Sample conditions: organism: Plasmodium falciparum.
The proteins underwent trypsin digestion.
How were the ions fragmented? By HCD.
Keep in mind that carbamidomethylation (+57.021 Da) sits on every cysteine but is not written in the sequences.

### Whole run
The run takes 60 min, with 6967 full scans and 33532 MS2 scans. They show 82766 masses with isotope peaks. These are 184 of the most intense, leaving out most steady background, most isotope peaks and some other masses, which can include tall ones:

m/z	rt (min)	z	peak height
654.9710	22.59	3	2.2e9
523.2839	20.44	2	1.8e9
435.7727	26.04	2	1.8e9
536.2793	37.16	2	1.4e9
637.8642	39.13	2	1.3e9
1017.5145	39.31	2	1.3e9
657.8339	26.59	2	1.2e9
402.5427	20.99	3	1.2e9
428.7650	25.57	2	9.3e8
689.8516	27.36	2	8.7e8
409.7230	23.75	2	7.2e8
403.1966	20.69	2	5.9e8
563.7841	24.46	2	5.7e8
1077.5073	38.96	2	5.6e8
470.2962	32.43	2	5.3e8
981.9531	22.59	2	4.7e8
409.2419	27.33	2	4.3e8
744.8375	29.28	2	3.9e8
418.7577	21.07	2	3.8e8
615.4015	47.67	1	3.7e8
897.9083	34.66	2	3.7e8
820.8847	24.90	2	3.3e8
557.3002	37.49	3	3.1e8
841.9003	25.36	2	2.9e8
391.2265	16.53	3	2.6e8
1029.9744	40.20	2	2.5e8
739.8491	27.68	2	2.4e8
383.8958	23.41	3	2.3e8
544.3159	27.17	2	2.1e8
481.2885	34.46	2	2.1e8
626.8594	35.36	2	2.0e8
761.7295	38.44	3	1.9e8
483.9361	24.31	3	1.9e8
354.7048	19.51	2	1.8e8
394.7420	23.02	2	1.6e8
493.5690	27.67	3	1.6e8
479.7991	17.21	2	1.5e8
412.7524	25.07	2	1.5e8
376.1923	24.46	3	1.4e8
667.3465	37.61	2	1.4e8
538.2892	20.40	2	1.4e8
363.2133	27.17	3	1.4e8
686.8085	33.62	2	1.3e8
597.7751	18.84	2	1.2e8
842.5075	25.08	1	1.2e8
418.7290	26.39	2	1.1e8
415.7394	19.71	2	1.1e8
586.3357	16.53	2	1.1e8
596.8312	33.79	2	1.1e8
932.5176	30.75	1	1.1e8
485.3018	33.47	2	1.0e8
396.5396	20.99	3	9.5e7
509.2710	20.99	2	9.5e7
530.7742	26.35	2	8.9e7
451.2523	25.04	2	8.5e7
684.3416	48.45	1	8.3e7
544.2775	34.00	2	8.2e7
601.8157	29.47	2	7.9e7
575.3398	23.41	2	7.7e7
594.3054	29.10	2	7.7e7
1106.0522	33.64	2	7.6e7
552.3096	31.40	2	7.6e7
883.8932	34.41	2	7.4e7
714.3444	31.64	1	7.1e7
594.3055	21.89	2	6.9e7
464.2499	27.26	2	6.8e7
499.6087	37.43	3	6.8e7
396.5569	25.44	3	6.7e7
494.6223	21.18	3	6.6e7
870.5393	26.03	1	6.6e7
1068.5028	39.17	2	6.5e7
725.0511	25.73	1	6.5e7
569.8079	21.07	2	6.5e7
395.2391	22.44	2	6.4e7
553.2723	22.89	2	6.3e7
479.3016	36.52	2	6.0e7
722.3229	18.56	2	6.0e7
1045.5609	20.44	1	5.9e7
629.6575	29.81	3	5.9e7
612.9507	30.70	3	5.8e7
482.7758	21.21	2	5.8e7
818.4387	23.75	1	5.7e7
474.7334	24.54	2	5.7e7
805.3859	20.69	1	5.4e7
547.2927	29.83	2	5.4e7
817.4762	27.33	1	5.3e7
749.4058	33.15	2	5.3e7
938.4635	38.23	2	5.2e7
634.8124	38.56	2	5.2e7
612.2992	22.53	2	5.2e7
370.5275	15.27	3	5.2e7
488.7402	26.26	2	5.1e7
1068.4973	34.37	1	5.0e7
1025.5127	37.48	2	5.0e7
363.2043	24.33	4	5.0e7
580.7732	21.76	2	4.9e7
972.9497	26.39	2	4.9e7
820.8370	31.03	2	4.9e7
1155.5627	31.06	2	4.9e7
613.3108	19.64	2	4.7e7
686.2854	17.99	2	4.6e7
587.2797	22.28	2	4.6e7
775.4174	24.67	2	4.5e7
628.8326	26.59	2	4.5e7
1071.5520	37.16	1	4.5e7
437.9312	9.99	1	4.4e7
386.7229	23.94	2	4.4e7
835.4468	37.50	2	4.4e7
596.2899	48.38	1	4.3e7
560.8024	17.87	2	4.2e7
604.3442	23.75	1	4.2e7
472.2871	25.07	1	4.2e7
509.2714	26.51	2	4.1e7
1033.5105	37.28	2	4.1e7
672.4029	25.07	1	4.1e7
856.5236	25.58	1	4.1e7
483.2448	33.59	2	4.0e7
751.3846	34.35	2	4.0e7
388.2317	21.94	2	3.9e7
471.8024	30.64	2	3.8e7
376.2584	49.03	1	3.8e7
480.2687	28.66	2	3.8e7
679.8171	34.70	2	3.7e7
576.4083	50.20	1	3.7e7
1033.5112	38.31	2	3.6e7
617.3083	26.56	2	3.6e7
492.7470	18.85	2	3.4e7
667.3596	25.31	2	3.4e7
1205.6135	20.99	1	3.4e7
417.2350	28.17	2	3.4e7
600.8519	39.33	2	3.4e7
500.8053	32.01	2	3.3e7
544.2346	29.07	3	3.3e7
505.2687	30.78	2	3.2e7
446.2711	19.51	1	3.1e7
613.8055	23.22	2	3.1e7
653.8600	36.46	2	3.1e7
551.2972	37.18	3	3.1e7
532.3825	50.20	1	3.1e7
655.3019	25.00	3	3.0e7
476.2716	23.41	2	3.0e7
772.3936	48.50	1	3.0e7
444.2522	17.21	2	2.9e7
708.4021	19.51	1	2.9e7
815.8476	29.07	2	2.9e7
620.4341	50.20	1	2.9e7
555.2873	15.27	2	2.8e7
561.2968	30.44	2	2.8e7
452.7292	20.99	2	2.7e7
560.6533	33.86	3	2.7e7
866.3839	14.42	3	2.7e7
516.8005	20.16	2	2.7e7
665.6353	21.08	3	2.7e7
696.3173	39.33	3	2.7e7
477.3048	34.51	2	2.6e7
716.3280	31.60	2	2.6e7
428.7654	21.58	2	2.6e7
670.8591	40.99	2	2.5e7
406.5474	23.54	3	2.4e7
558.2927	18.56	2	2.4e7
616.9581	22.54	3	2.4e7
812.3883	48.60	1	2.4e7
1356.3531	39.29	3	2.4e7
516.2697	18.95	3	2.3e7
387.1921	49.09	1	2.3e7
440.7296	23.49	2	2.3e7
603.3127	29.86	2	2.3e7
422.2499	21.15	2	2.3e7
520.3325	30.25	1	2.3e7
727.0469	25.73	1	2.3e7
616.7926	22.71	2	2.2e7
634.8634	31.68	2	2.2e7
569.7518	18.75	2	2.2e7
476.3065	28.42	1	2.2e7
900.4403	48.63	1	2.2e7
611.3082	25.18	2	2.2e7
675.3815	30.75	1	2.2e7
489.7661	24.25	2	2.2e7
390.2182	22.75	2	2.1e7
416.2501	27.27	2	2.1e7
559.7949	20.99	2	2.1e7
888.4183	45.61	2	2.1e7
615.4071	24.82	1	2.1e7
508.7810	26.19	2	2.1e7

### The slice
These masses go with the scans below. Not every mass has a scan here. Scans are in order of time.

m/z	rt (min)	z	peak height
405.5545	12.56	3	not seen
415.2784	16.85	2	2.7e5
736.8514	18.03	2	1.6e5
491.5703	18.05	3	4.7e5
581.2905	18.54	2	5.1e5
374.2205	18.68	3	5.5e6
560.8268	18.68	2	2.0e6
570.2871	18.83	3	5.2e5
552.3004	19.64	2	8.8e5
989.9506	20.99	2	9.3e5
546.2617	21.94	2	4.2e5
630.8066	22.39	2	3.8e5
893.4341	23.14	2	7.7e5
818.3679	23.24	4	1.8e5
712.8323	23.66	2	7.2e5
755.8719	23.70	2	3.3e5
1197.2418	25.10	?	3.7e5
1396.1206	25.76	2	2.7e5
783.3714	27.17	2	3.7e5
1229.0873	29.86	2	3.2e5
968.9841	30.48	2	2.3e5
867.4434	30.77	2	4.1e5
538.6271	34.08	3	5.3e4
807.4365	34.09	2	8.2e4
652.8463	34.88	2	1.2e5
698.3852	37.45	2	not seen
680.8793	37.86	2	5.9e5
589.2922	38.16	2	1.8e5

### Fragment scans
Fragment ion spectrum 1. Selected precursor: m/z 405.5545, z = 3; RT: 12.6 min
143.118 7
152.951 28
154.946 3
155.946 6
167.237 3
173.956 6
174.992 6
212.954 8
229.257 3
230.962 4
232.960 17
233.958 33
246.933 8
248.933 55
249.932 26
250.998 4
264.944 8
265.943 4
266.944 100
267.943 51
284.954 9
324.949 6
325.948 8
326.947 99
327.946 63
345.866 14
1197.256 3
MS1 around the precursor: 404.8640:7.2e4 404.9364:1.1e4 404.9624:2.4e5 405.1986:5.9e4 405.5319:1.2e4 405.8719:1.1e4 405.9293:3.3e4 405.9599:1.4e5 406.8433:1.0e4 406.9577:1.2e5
Peak assignments: none
Sequence: unidentified

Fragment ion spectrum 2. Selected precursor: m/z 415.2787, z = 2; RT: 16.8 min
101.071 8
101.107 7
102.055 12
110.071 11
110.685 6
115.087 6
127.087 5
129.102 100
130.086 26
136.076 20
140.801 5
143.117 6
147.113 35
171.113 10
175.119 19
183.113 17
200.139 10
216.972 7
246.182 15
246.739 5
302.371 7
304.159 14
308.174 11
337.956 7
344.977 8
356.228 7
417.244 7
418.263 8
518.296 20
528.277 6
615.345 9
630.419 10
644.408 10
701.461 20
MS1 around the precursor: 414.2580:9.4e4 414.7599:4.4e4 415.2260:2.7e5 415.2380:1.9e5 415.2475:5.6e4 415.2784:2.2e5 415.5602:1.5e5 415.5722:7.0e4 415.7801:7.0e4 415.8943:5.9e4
Peak assignments: a1 at 101.107, y1-H2O at 129.102, y1-NH3 at 130.086, y1 at 147.113, b2-NH3 at 183.113, b2 at 200.139, y2 at 246.182, y4 at 418.263, y6 at 630.419, y7 at 701.461
Sequence: KAIVTAVK
P(correct): 99%

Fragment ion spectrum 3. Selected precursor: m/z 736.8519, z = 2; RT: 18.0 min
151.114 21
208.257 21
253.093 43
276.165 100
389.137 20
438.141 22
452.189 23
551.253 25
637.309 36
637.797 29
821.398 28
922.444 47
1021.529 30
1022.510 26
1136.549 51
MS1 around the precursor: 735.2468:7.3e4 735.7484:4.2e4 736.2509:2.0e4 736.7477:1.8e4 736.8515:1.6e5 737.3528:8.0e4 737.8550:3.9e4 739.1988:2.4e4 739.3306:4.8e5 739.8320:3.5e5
Peak assignments: int(HD) at 253.093, y2 at 276.165, b4 at 452.189, b5 at 551.253, y11++ at 637.309, y7 at 821.398, y8 at 922.444, y9 at 1021.529, y10 at 1136.549
Sequence: AQHDVTLTDTDTR
P(correct): 99%

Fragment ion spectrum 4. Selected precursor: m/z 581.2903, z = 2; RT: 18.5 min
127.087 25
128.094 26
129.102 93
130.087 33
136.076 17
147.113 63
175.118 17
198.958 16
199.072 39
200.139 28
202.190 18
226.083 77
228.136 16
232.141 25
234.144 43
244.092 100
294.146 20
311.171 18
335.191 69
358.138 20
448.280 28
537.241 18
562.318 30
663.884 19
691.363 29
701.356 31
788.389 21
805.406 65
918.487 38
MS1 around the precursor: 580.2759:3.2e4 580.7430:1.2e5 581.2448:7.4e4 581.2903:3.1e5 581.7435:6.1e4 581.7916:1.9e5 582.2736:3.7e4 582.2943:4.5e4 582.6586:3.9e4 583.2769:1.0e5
Peak assignments: y1-H2O at 129.102, y1-NH3 at 130.087, y1 at 147.113, int(NI-CO) at 200.139, b2-H2O at 226.083, int(NI) at 228.136, y2 at 234.144, b2 at 244.092, y3 at 335.191, int(NEN) at 358.138, y4 at 448.280, y5 at 562.318, y6 at 691.363, y7 at 805.406, y8 at 918.487
Sequence: ENINENITSK
P(correct): 99%

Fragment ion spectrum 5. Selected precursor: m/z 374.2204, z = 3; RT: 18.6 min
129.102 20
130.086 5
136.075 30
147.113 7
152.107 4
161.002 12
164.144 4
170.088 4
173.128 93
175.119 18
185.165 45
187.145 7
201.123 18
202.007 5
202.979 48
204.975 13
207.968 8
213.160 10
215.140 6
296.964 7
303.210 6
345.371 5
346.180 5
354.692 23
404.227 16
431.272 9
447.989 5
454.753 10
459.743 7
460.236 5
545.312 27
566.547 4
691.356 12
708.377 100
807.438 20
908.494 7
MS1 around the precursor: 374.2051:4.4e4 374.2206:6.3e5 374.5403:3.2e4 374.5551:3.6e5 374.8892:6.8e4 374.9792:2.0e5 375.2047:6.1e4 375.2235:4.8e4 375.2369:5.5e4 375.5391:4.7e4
Peak assignments: Y immonium at 136.075, int(TV-CO) at 173.128, y1 at 175.119, a2 at 185.165, int(LT-CO) at 187.145, int(TV) at 201.123, b2 at 213.160, int(LT) at 215.140, y2 at 303.210, y5-NH3++ at 346.180, y5++ at 354.692, y6++ at 404.227, y3 at 431.272, y7++ at 454.753, y4 at 545.312, y5-NH3 at 691.356, y5 at 708.377, y6 at 807.438, y7 at 908.494
Sequence: VLTVYNQKR
P(correct): 99%

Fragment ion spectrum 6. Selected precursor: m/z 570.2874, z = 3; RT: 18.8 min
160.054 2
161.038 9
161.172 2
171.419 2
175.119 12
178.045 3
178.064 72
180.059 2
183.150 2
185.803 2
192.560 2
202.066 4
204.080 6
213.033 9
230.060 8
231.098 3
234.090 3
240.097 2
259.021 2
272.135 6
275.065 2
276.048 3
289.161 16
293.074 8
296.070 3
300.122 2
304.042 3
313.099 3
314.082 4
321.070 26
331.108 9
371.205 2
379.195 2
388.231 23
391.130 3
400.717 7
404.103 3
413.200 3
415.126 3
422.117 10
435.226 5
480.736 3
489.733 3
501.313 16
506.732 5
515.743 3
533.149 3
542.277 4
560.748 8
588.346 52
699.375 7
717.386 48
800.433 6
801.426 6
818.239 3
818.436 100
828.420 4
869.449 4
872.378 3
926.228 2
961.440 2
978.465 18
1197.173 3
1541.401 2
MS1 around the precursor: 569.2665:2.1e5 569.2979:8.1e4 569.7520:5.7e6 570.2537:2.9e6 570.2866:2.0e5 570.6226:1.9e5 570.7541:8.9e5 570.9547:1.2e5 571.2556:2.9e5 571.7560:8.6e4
Peak assignments: none
Sequence: no confident match
Seems to contain ions of: CCTESLVNR [z=2] - y1 at 175.119, y2 at 289.161, b2 at 321.070, y3 at 388.231, b3 at 422.117, y4 at 501.313, y5 at 588.346, y6 at 717.386, y7 at 818.436, y8 at 978.465

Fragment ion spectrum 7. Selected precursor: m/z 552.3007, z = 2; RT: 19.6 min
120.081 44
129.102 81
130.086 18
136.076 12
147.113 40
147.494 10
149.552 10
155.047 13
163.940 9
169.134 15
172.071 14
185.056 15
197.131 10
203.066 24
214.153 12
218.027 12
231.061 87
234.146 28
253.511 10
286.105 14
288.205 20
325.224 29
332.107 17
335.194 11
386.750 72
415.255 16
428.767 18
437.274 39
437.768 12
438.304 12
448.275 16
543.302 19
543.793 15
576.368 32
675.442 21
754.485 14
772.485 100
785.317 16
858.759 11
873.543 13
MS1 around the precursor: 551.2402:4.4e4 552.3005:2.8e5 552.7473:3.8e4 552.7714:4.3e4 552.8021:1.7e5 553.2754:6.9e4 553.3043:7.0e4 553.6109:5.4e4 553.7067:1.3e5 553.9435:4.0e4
Peak assignments: y1-H2O at 129.102, y1-NH3 at 130.086, y1 at 147.113, a2 at 203.066, b2 at 231.061, y2 at 234.146, int(PVK) at 325.224, b3 at 332.107, y3 at 335.194, y7++ at 386.750, y8-NH3++ at 428.767, y8++ at 437.274, int(PVKL) at 438.304, y4 at 448.275, precursor-H2O++ at 543.302, precursor-NH3++ at 543.793, y5 at 576.368, y6 at 675.442, y7-H2O at 754.485, y7 at 772.485, y8 at 873.543
Sequence: DDTPVKLTSK
P(correct): 99%

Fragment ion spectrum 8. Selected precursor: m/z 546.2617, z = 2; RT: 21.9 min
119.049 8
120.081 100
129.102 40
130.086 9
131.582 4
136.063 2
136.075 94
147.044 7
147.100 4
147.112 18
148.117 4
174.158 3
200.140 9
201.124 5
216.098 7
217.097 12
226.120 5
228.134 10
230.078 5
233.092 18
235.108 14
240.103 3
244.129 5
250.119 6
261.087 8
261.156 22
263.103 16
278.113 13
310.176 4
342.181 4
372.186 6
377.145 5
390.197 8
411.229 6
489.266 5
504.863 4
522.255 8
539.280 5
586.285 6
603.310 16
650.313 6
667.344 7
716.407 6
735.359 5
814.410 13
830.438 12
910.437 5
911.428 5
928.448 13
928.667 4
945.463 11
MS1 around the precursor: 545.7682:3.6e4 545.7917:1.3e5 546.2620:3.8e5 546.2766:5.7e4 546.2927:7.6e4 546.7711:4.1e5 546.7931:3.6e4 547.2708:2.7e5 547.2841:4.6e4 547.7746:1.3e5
Peak assignments: F immonium at 120.081, y1-H2O at 129.102, y1-NH3 at 130.086, Y immonium at 136.075, y1 at 147.112, y1 13C at 148.117, a2 at 250.119, b2-NH3 at 261.087, b2 at 278.113, y2 at 310.176, y3 at 411.229, y4-NH3 at 522.255, y4 at 539.280, y5-NH3 at 650.313, y5 at 667.344, y6 at 814.410, y7-H2O at 910.437, y7-NH3 at 911.428, y7 at 928.448
Sequence: YNFQQTYK
P(correct): 99%

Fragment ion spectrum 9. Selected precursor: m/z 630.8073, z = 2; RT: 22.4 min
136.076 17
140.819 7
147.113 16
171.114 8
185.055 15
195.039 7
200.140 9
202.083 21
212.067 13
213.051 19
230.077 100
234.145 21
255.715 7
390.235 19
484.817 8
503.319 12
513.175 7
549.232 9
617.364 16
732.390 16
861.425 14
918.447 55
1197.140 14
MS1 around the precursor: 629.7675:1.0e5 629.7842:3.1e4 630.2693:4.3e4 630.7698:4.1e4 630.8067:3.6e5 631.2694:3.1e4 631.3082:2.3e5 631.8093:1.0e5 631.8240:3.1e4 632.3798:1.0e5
Peak assignments: y1 at 147.113, int(IG) at 171.114, a2 at 202.083, b2-H2O at 212.067, b2-NH3 at 213.051, b2 at 230.077, y2 at 234.145, y4 at 390.235, y5 at 503.319, y6 at 617.364, y7 at 732.390, y8 at 861.425, y9 at 918.447
Sequence: DNIGEDNLGVSK
P(correct): 99%

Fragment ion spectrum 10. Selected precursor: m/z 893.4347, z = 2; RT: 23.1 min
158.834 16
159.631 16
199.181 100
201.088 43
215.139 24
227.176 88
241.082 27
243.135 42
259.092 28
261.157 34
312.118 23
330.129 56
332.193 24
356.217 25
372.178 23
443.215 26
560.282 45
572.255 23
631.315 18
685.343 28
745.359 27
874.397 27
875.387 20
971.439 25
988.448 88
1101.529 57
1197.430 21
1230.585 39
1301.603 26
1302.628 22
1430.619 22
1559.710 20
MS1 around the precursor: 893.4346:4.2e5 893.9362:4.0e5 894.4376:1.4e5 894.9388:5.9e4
Peak assignments: a2 at 199.181, int(EA) at 201.088, int(LE-CO) at 215.139, b2 at 227.176, int(EE-H2O) at 241.082, int(LE) at 243.135, int(EE) at 259.092, y2 at 261.157, int(EEA-H2O) at 312.118, int(EEA) at 330.129, y3 at 332.193, b3 at 356.217, int(LEE) at 372.178, int(LEEA) at 443.215, y5 at 560.282, y6 at 631.315, b6 at 685.343, y7 at 745.359, y8 at 874.397, y9 at 988.448, y10 at 1101.529, y11 at 1230.585, y12 at 1301.603, y14 at 1559.710
Sequence: ILEEAEINENANNANK
P(correct): 99%

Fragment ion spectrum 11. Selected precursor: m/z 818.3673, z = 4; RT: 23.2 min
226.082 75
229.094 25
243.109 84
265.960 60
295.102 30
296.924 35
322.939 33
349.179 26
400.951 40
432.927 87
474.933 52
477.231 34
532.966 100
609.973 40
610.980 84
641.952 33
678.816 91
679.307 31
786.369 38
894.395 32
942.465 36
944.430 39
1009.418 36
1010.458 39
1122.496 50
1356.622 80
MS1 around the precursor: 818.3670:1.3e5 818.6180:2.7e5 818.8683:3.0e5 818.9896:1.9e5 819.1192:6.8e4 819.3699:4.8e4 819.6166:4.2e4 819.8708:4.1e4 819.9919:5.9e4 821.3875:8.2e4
Peak assignments: b2-NH3 at 226.082, int(NN) at 229.094, b2 at 243.109, y4 at 477.231, y12++ at 678.816, y6 at 679.307, y8 at 894.395, y17++ at 942.465, y9 at 1009.418, y10 at 1122.496, y12 at 1356.622
Sequence: NQSINNNMNNENADKNVPHLDQSAMSNEK
P(correct): 90%

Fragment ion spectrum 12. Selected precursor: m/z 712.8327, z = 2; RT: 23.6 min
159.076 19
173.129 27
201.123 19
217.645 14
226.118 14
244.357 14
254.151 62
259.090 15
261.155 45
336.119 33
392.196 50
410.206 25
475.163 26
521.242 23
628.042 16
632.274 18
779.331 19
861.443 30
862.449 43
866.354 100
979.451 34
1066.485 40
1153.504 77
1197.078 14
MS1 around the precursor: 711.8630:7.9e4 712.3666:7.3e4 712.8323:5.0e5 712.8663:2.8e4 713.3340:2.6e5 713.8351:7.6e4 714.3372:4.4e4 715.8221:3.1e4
Peak assignments: b2 at 159.076, int(IS-CO) at 173.129, int(IS) at 201.123, b3-H2O at 254.151, int(EE) at 259.090, y2 at 261.155, y3 at 392.196, y4 at 521.242, y5-H2O at 632.274, y6 at 779.331, y7 at 866.354, y8 at 979.451, y9 at 1066.485, y10 at 1153.504
Sequence: GTISSISEEEMNK
P(correct): 99%

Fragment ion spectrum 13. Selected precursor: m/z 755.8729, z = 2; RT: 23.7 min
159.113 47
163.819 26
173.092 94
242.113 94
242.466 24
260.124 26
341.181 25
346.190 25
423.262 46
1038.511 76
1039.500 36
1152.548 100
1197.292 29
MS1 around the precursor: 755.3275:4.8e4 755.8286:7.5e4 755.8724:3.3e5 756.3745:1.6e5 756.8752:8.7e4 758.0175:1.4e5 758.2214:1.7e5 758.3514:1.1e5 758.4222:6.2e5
Peak assignments: b2 at 173.092, b3-H2O at 242.113, b3 at 260.124, b4-H2O at 341.181, y3 at 423.262, y9 at 1038.511, y10 at 1152.548
Sequence: TASVNGSEENVYLK
P(correct): 90%

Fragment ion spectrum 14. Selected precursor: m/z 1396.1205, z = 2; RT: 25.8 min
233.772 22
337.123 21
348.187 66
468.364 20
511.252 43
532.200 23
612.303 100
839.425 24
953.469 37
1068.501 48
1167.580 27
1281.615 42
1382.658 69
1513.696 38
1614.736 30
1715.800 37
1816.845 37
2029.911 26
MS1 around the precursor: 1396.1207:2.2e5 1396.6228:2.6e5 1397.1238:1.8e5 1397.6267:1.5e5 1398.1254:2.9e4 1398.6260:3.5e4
Peak assignments: y3 at 348.187, y4 at 511.252, y5 at 612.303, y7 at 839.425, y8 at 953.469, y9 at 1068.501, y10 at 1167.580, y11 at 1281.615, y12 at 1382.658, y13 at 1513.696, y14 at 1614.736, y15 at 1715.800, y16 at 1816.845, y18-NH3 at 2029.911
Sequence: NVSNSNETETTTMTNVDNNITYNSK
P(correct): 99%

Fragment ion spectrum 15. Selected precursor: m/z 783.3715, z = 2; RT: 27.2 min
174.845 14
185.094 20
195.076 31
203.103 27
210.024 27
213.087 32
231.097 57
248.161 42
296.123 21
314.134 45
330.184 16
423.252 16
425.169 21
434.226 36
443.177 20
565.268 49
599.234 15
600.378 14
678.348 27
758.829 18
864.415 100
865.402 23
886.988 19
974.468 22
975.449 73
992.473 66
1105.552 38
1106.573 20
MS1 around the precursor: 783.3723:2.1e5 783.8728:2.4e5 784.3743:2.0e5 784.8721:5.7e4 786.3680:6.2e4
Peak assignments: a2 at 203.103, b2-H2O at 213.087, b2 at 231.097, y2 at 248.161, b3-H2O at 314.134, y4 at 434.226, b4-H2O at 443.177, y5 at 565.268, y6 at 678.348, y8 at 864.415, y9-H2O at 974.468, y9-NH3 at 975.449, y9 at 992.473, y10 at 1105.552
Sequence: ETTEIQGEIMGETK
P(correct): 99%

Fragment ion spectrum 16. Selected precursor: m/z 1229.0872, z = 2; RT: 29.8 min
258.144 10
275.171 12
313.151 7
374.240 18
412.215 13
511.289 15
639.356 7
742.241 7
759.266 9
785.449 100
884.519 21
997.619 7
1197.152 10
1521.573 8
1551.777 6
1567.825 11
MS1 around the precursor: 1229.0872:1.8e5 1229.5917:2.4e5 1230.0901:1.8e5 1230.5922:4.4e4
Peak assignments: y2-NH3 at 258.144, y2 at 275.171, int(PTN) at 313.151, y3 at 374.240, int(PTNVV) at 511.289, b7-H2O at 759.266, y7 at 785.449, y8 at 884.519, y14 at 1567.825
Sequence: EEGMDNTINNNNNIVPTNVVQK
P(correct): 90%

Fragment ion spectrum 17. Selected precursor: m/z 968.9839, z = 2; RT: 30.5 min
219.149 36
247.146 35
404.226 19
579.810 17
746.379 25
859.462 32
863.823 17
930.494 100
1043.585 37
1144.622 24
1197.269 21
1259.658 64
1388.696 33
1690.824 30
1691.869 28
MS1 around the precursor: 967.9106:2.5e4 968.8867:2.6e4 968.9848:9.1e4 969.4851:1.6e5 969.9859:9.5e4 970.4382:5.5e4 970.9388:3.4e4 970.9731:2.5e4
Peak assignments: a2 at 219.149, b2 at 247.146, y3 at 404.226, y6 at 746.379, y7 at 859.462, y8 at 930.494, y9 at 1043.585, y10 at 1144.622, y11 at 1259.658, y12 at 1388.696, y15 at 1690.824
Sequence: FVSSQEDTLALNEVQTR
P(correct): 99%

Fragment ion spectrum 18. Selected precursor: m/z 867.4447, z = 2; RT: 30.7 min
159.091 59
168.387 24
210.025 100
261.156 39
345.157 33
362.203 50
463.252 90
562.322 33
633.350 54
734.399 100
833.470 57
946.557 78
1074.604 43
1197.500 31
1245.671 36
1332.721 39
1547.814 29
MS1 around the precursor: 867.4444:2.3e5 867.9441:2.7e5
Peak assignments: W immonium at 159.091, y2 at 261.156, b3 at 345.157, y3 at 362.203, y4 at 463.252, y5 at 562.322, y6 at 633.350, y7 at 734.399, y8 at 833.470, y9 at 946.557, y10 at 1074.604, y12 at 1245.671, y13 at 1332.721, y16 at 1547.814
Sequence: WGTGSGNQLVTAVTTNK
P(correct): 99%

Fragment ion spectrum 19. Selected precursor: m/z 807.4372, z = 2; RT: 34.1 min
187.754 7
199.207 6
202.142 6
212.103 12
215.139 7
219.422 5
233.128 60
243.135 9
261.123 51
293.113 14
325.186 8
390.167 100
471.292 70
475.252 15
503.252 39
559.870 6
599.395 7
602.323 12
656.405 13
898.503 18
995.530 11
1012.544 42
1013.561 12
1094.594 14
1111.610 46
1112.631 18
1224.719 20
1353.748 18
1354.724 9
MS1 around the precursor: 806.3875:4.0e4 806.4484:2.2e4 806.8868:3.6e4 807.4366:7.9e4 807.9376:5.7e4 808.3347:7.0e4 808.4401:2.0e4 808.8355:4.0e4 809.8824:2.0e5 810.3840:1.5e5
Peak assignments: int(PN) at 212.103, int(EI-CO) at 215.139, a2 at 233.128, int(EI) at 243.135, b2 at 261.123, int(YE) at 293.113, int(PNI) at 325.186, b3 at 390.167, y4 at 471.292, a4 at 475.252, b4 at 503.252, y5 at 599.395, b5 at 602.323, y6 at 656.405, y8 at 898.503, y9-NH3 at 995.530, y9 at 1012.544, y10-NH3 at 1094.594, y10 at 1111.610, y11 at 1224.719, y12 at 1353.748
Sequence: PYEIVNNQGKPNIK
P(correct): 99%

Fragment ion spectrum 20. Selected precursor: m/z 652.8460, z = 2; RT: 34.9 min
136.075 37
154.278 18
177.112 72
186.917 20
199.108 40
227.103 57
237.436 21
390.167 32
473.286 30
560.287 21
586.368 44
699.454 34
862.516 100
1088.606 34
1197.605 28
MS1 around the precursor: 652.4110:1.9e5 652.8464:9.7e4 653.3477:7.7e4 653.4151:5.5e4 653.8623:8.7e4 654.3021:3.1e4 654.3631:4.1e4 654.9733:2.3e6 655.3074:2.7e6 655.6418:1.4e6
Peak assignments: Y immonium at 136.075, int(PE-CO) at 199.108, int(PE) at 227.103, int(PEY) at 390.167, y4 at 473.286, y5 at 586.368, y6 at 699.454, y7 at 862.516, y9 at 1088.606
Sequence: TDPEYLLLGQR
P(correct): 99%

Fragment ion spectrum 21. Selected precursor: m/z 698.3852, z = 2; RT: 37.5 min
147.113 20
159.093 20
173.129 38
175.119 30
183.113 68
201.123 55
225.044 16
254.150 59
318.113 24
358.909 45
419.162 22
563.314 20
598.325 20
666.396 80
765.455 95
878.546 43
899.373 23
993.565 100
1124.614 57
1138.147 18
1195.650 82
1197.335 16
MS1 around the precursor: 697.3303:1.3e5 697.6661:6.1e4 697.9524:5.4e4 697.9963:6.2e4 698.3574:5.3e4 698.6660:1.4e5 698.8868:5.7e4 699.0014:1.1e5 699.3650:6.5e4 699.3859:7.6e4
Peak assignments: a2 at 173.129, y1 at 175.119, b2-H2O at 183.113, b2 at 201.123, b3-H2O at 254.150, int(AMD) at 318.113, int(TAMD) at 419.162, y10++ at 598.325, y5 at 666.396, y6 at 765.455, y7 at 878.546, y8 at 993.565, y9 at 1124.614, y10 at 1195.650
Sequence: VTAMDIVYSLKR
P(correct): 99%

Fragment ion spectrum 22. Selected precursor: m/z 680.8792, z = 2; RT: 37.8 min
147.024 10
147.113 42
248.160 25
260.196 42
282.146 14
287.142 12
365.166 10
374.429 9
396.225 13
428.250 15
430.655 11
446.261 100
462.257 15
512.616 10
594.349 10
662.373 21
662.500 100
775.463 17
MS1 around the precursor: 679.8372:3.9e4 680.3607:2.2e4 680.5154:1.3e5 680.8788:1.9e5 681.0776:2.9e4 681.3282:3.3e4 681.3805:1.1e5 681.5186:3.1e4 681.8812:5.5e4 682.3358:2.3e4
Peak assignments: y1 at 147.113, y2 at 260.196, b2 at 287.142, y4 at 462.257, y11++ at 594.349, y6 at 662.373, y7 at 775.463
Sequence: [+42.0106]-MLGNKLSISDLK
P(correct): 99%

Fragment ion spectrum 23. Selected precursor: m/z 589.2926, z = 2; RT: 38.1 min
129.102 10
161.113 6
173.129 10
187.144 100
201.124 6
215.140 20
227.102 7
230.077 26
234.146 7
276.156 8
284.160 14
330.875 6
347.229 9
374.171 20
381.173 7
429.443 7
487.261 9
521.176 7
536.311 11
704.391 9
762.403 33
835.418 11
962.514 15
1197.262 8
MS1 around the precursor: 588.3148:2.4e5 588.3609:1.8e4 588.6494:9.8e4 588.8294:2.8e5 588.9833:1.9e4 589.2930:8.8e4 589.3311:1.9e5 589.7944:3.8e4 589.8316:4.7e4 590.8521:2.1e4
Peak assignments: y1-H2O at 129.102, b2 at 230.077, y2 at 234.146, y3 at 347.229, y6 at 704.391, y7 at 835.418
Sequence: DNIMEEVLSK
P(correct): 95%

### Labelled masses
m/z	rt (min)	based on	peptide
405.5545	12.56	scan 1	no label
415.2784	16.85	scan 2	KAIVTAVK
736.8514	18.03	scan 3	AQHDVTLTDTDTR
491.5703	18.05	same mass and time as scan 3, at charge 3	AQHDVTLTDTDTR
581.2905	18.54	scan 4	ENINENITSK
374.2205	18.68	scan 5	VLTVYNQKR
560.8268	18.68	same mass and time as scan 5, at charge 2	VLTVYNQKR
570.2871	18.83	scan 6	no label
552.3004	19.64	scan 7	DDTPVKLTSK
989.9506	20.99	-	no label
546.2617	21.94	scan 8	YNFQQTYK
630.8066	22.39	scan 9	DNIGEDNLGVSK
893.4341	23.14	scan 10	ILEEAEINENANNANK
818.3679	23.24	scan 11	NQSINNNMNNENADKNVPHLDQSAMSNEK
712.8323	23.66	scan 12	GTISSISEEEMNK
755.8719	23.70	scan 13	TASVNGSEENVYLK
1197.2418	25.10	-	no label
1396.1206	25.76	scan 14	NVSNSNETETTTMTNVDNNITYNSK
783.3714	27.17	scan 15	ETTEIQGEIMGETK
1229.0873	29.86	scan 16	EEGMDNTINNNNNIVPTNVVQK
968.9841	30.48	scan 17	FVSSQEDTLALNEVQTR
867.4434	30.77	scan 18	WGTGSGNQLVTAVTTNK
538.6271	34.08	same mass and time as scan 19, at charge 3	PYEIVNNQGKPNIK
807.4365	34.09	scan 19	PYEIVNNQGKPNIK
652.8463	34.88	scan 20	TDPEYLLLGQR
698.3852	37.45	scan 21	VTAMDIVYSLKR
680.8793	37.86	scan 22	[+42.0106]-MLGNKLSISDLK
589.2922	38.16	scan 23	DNIMEEVLSK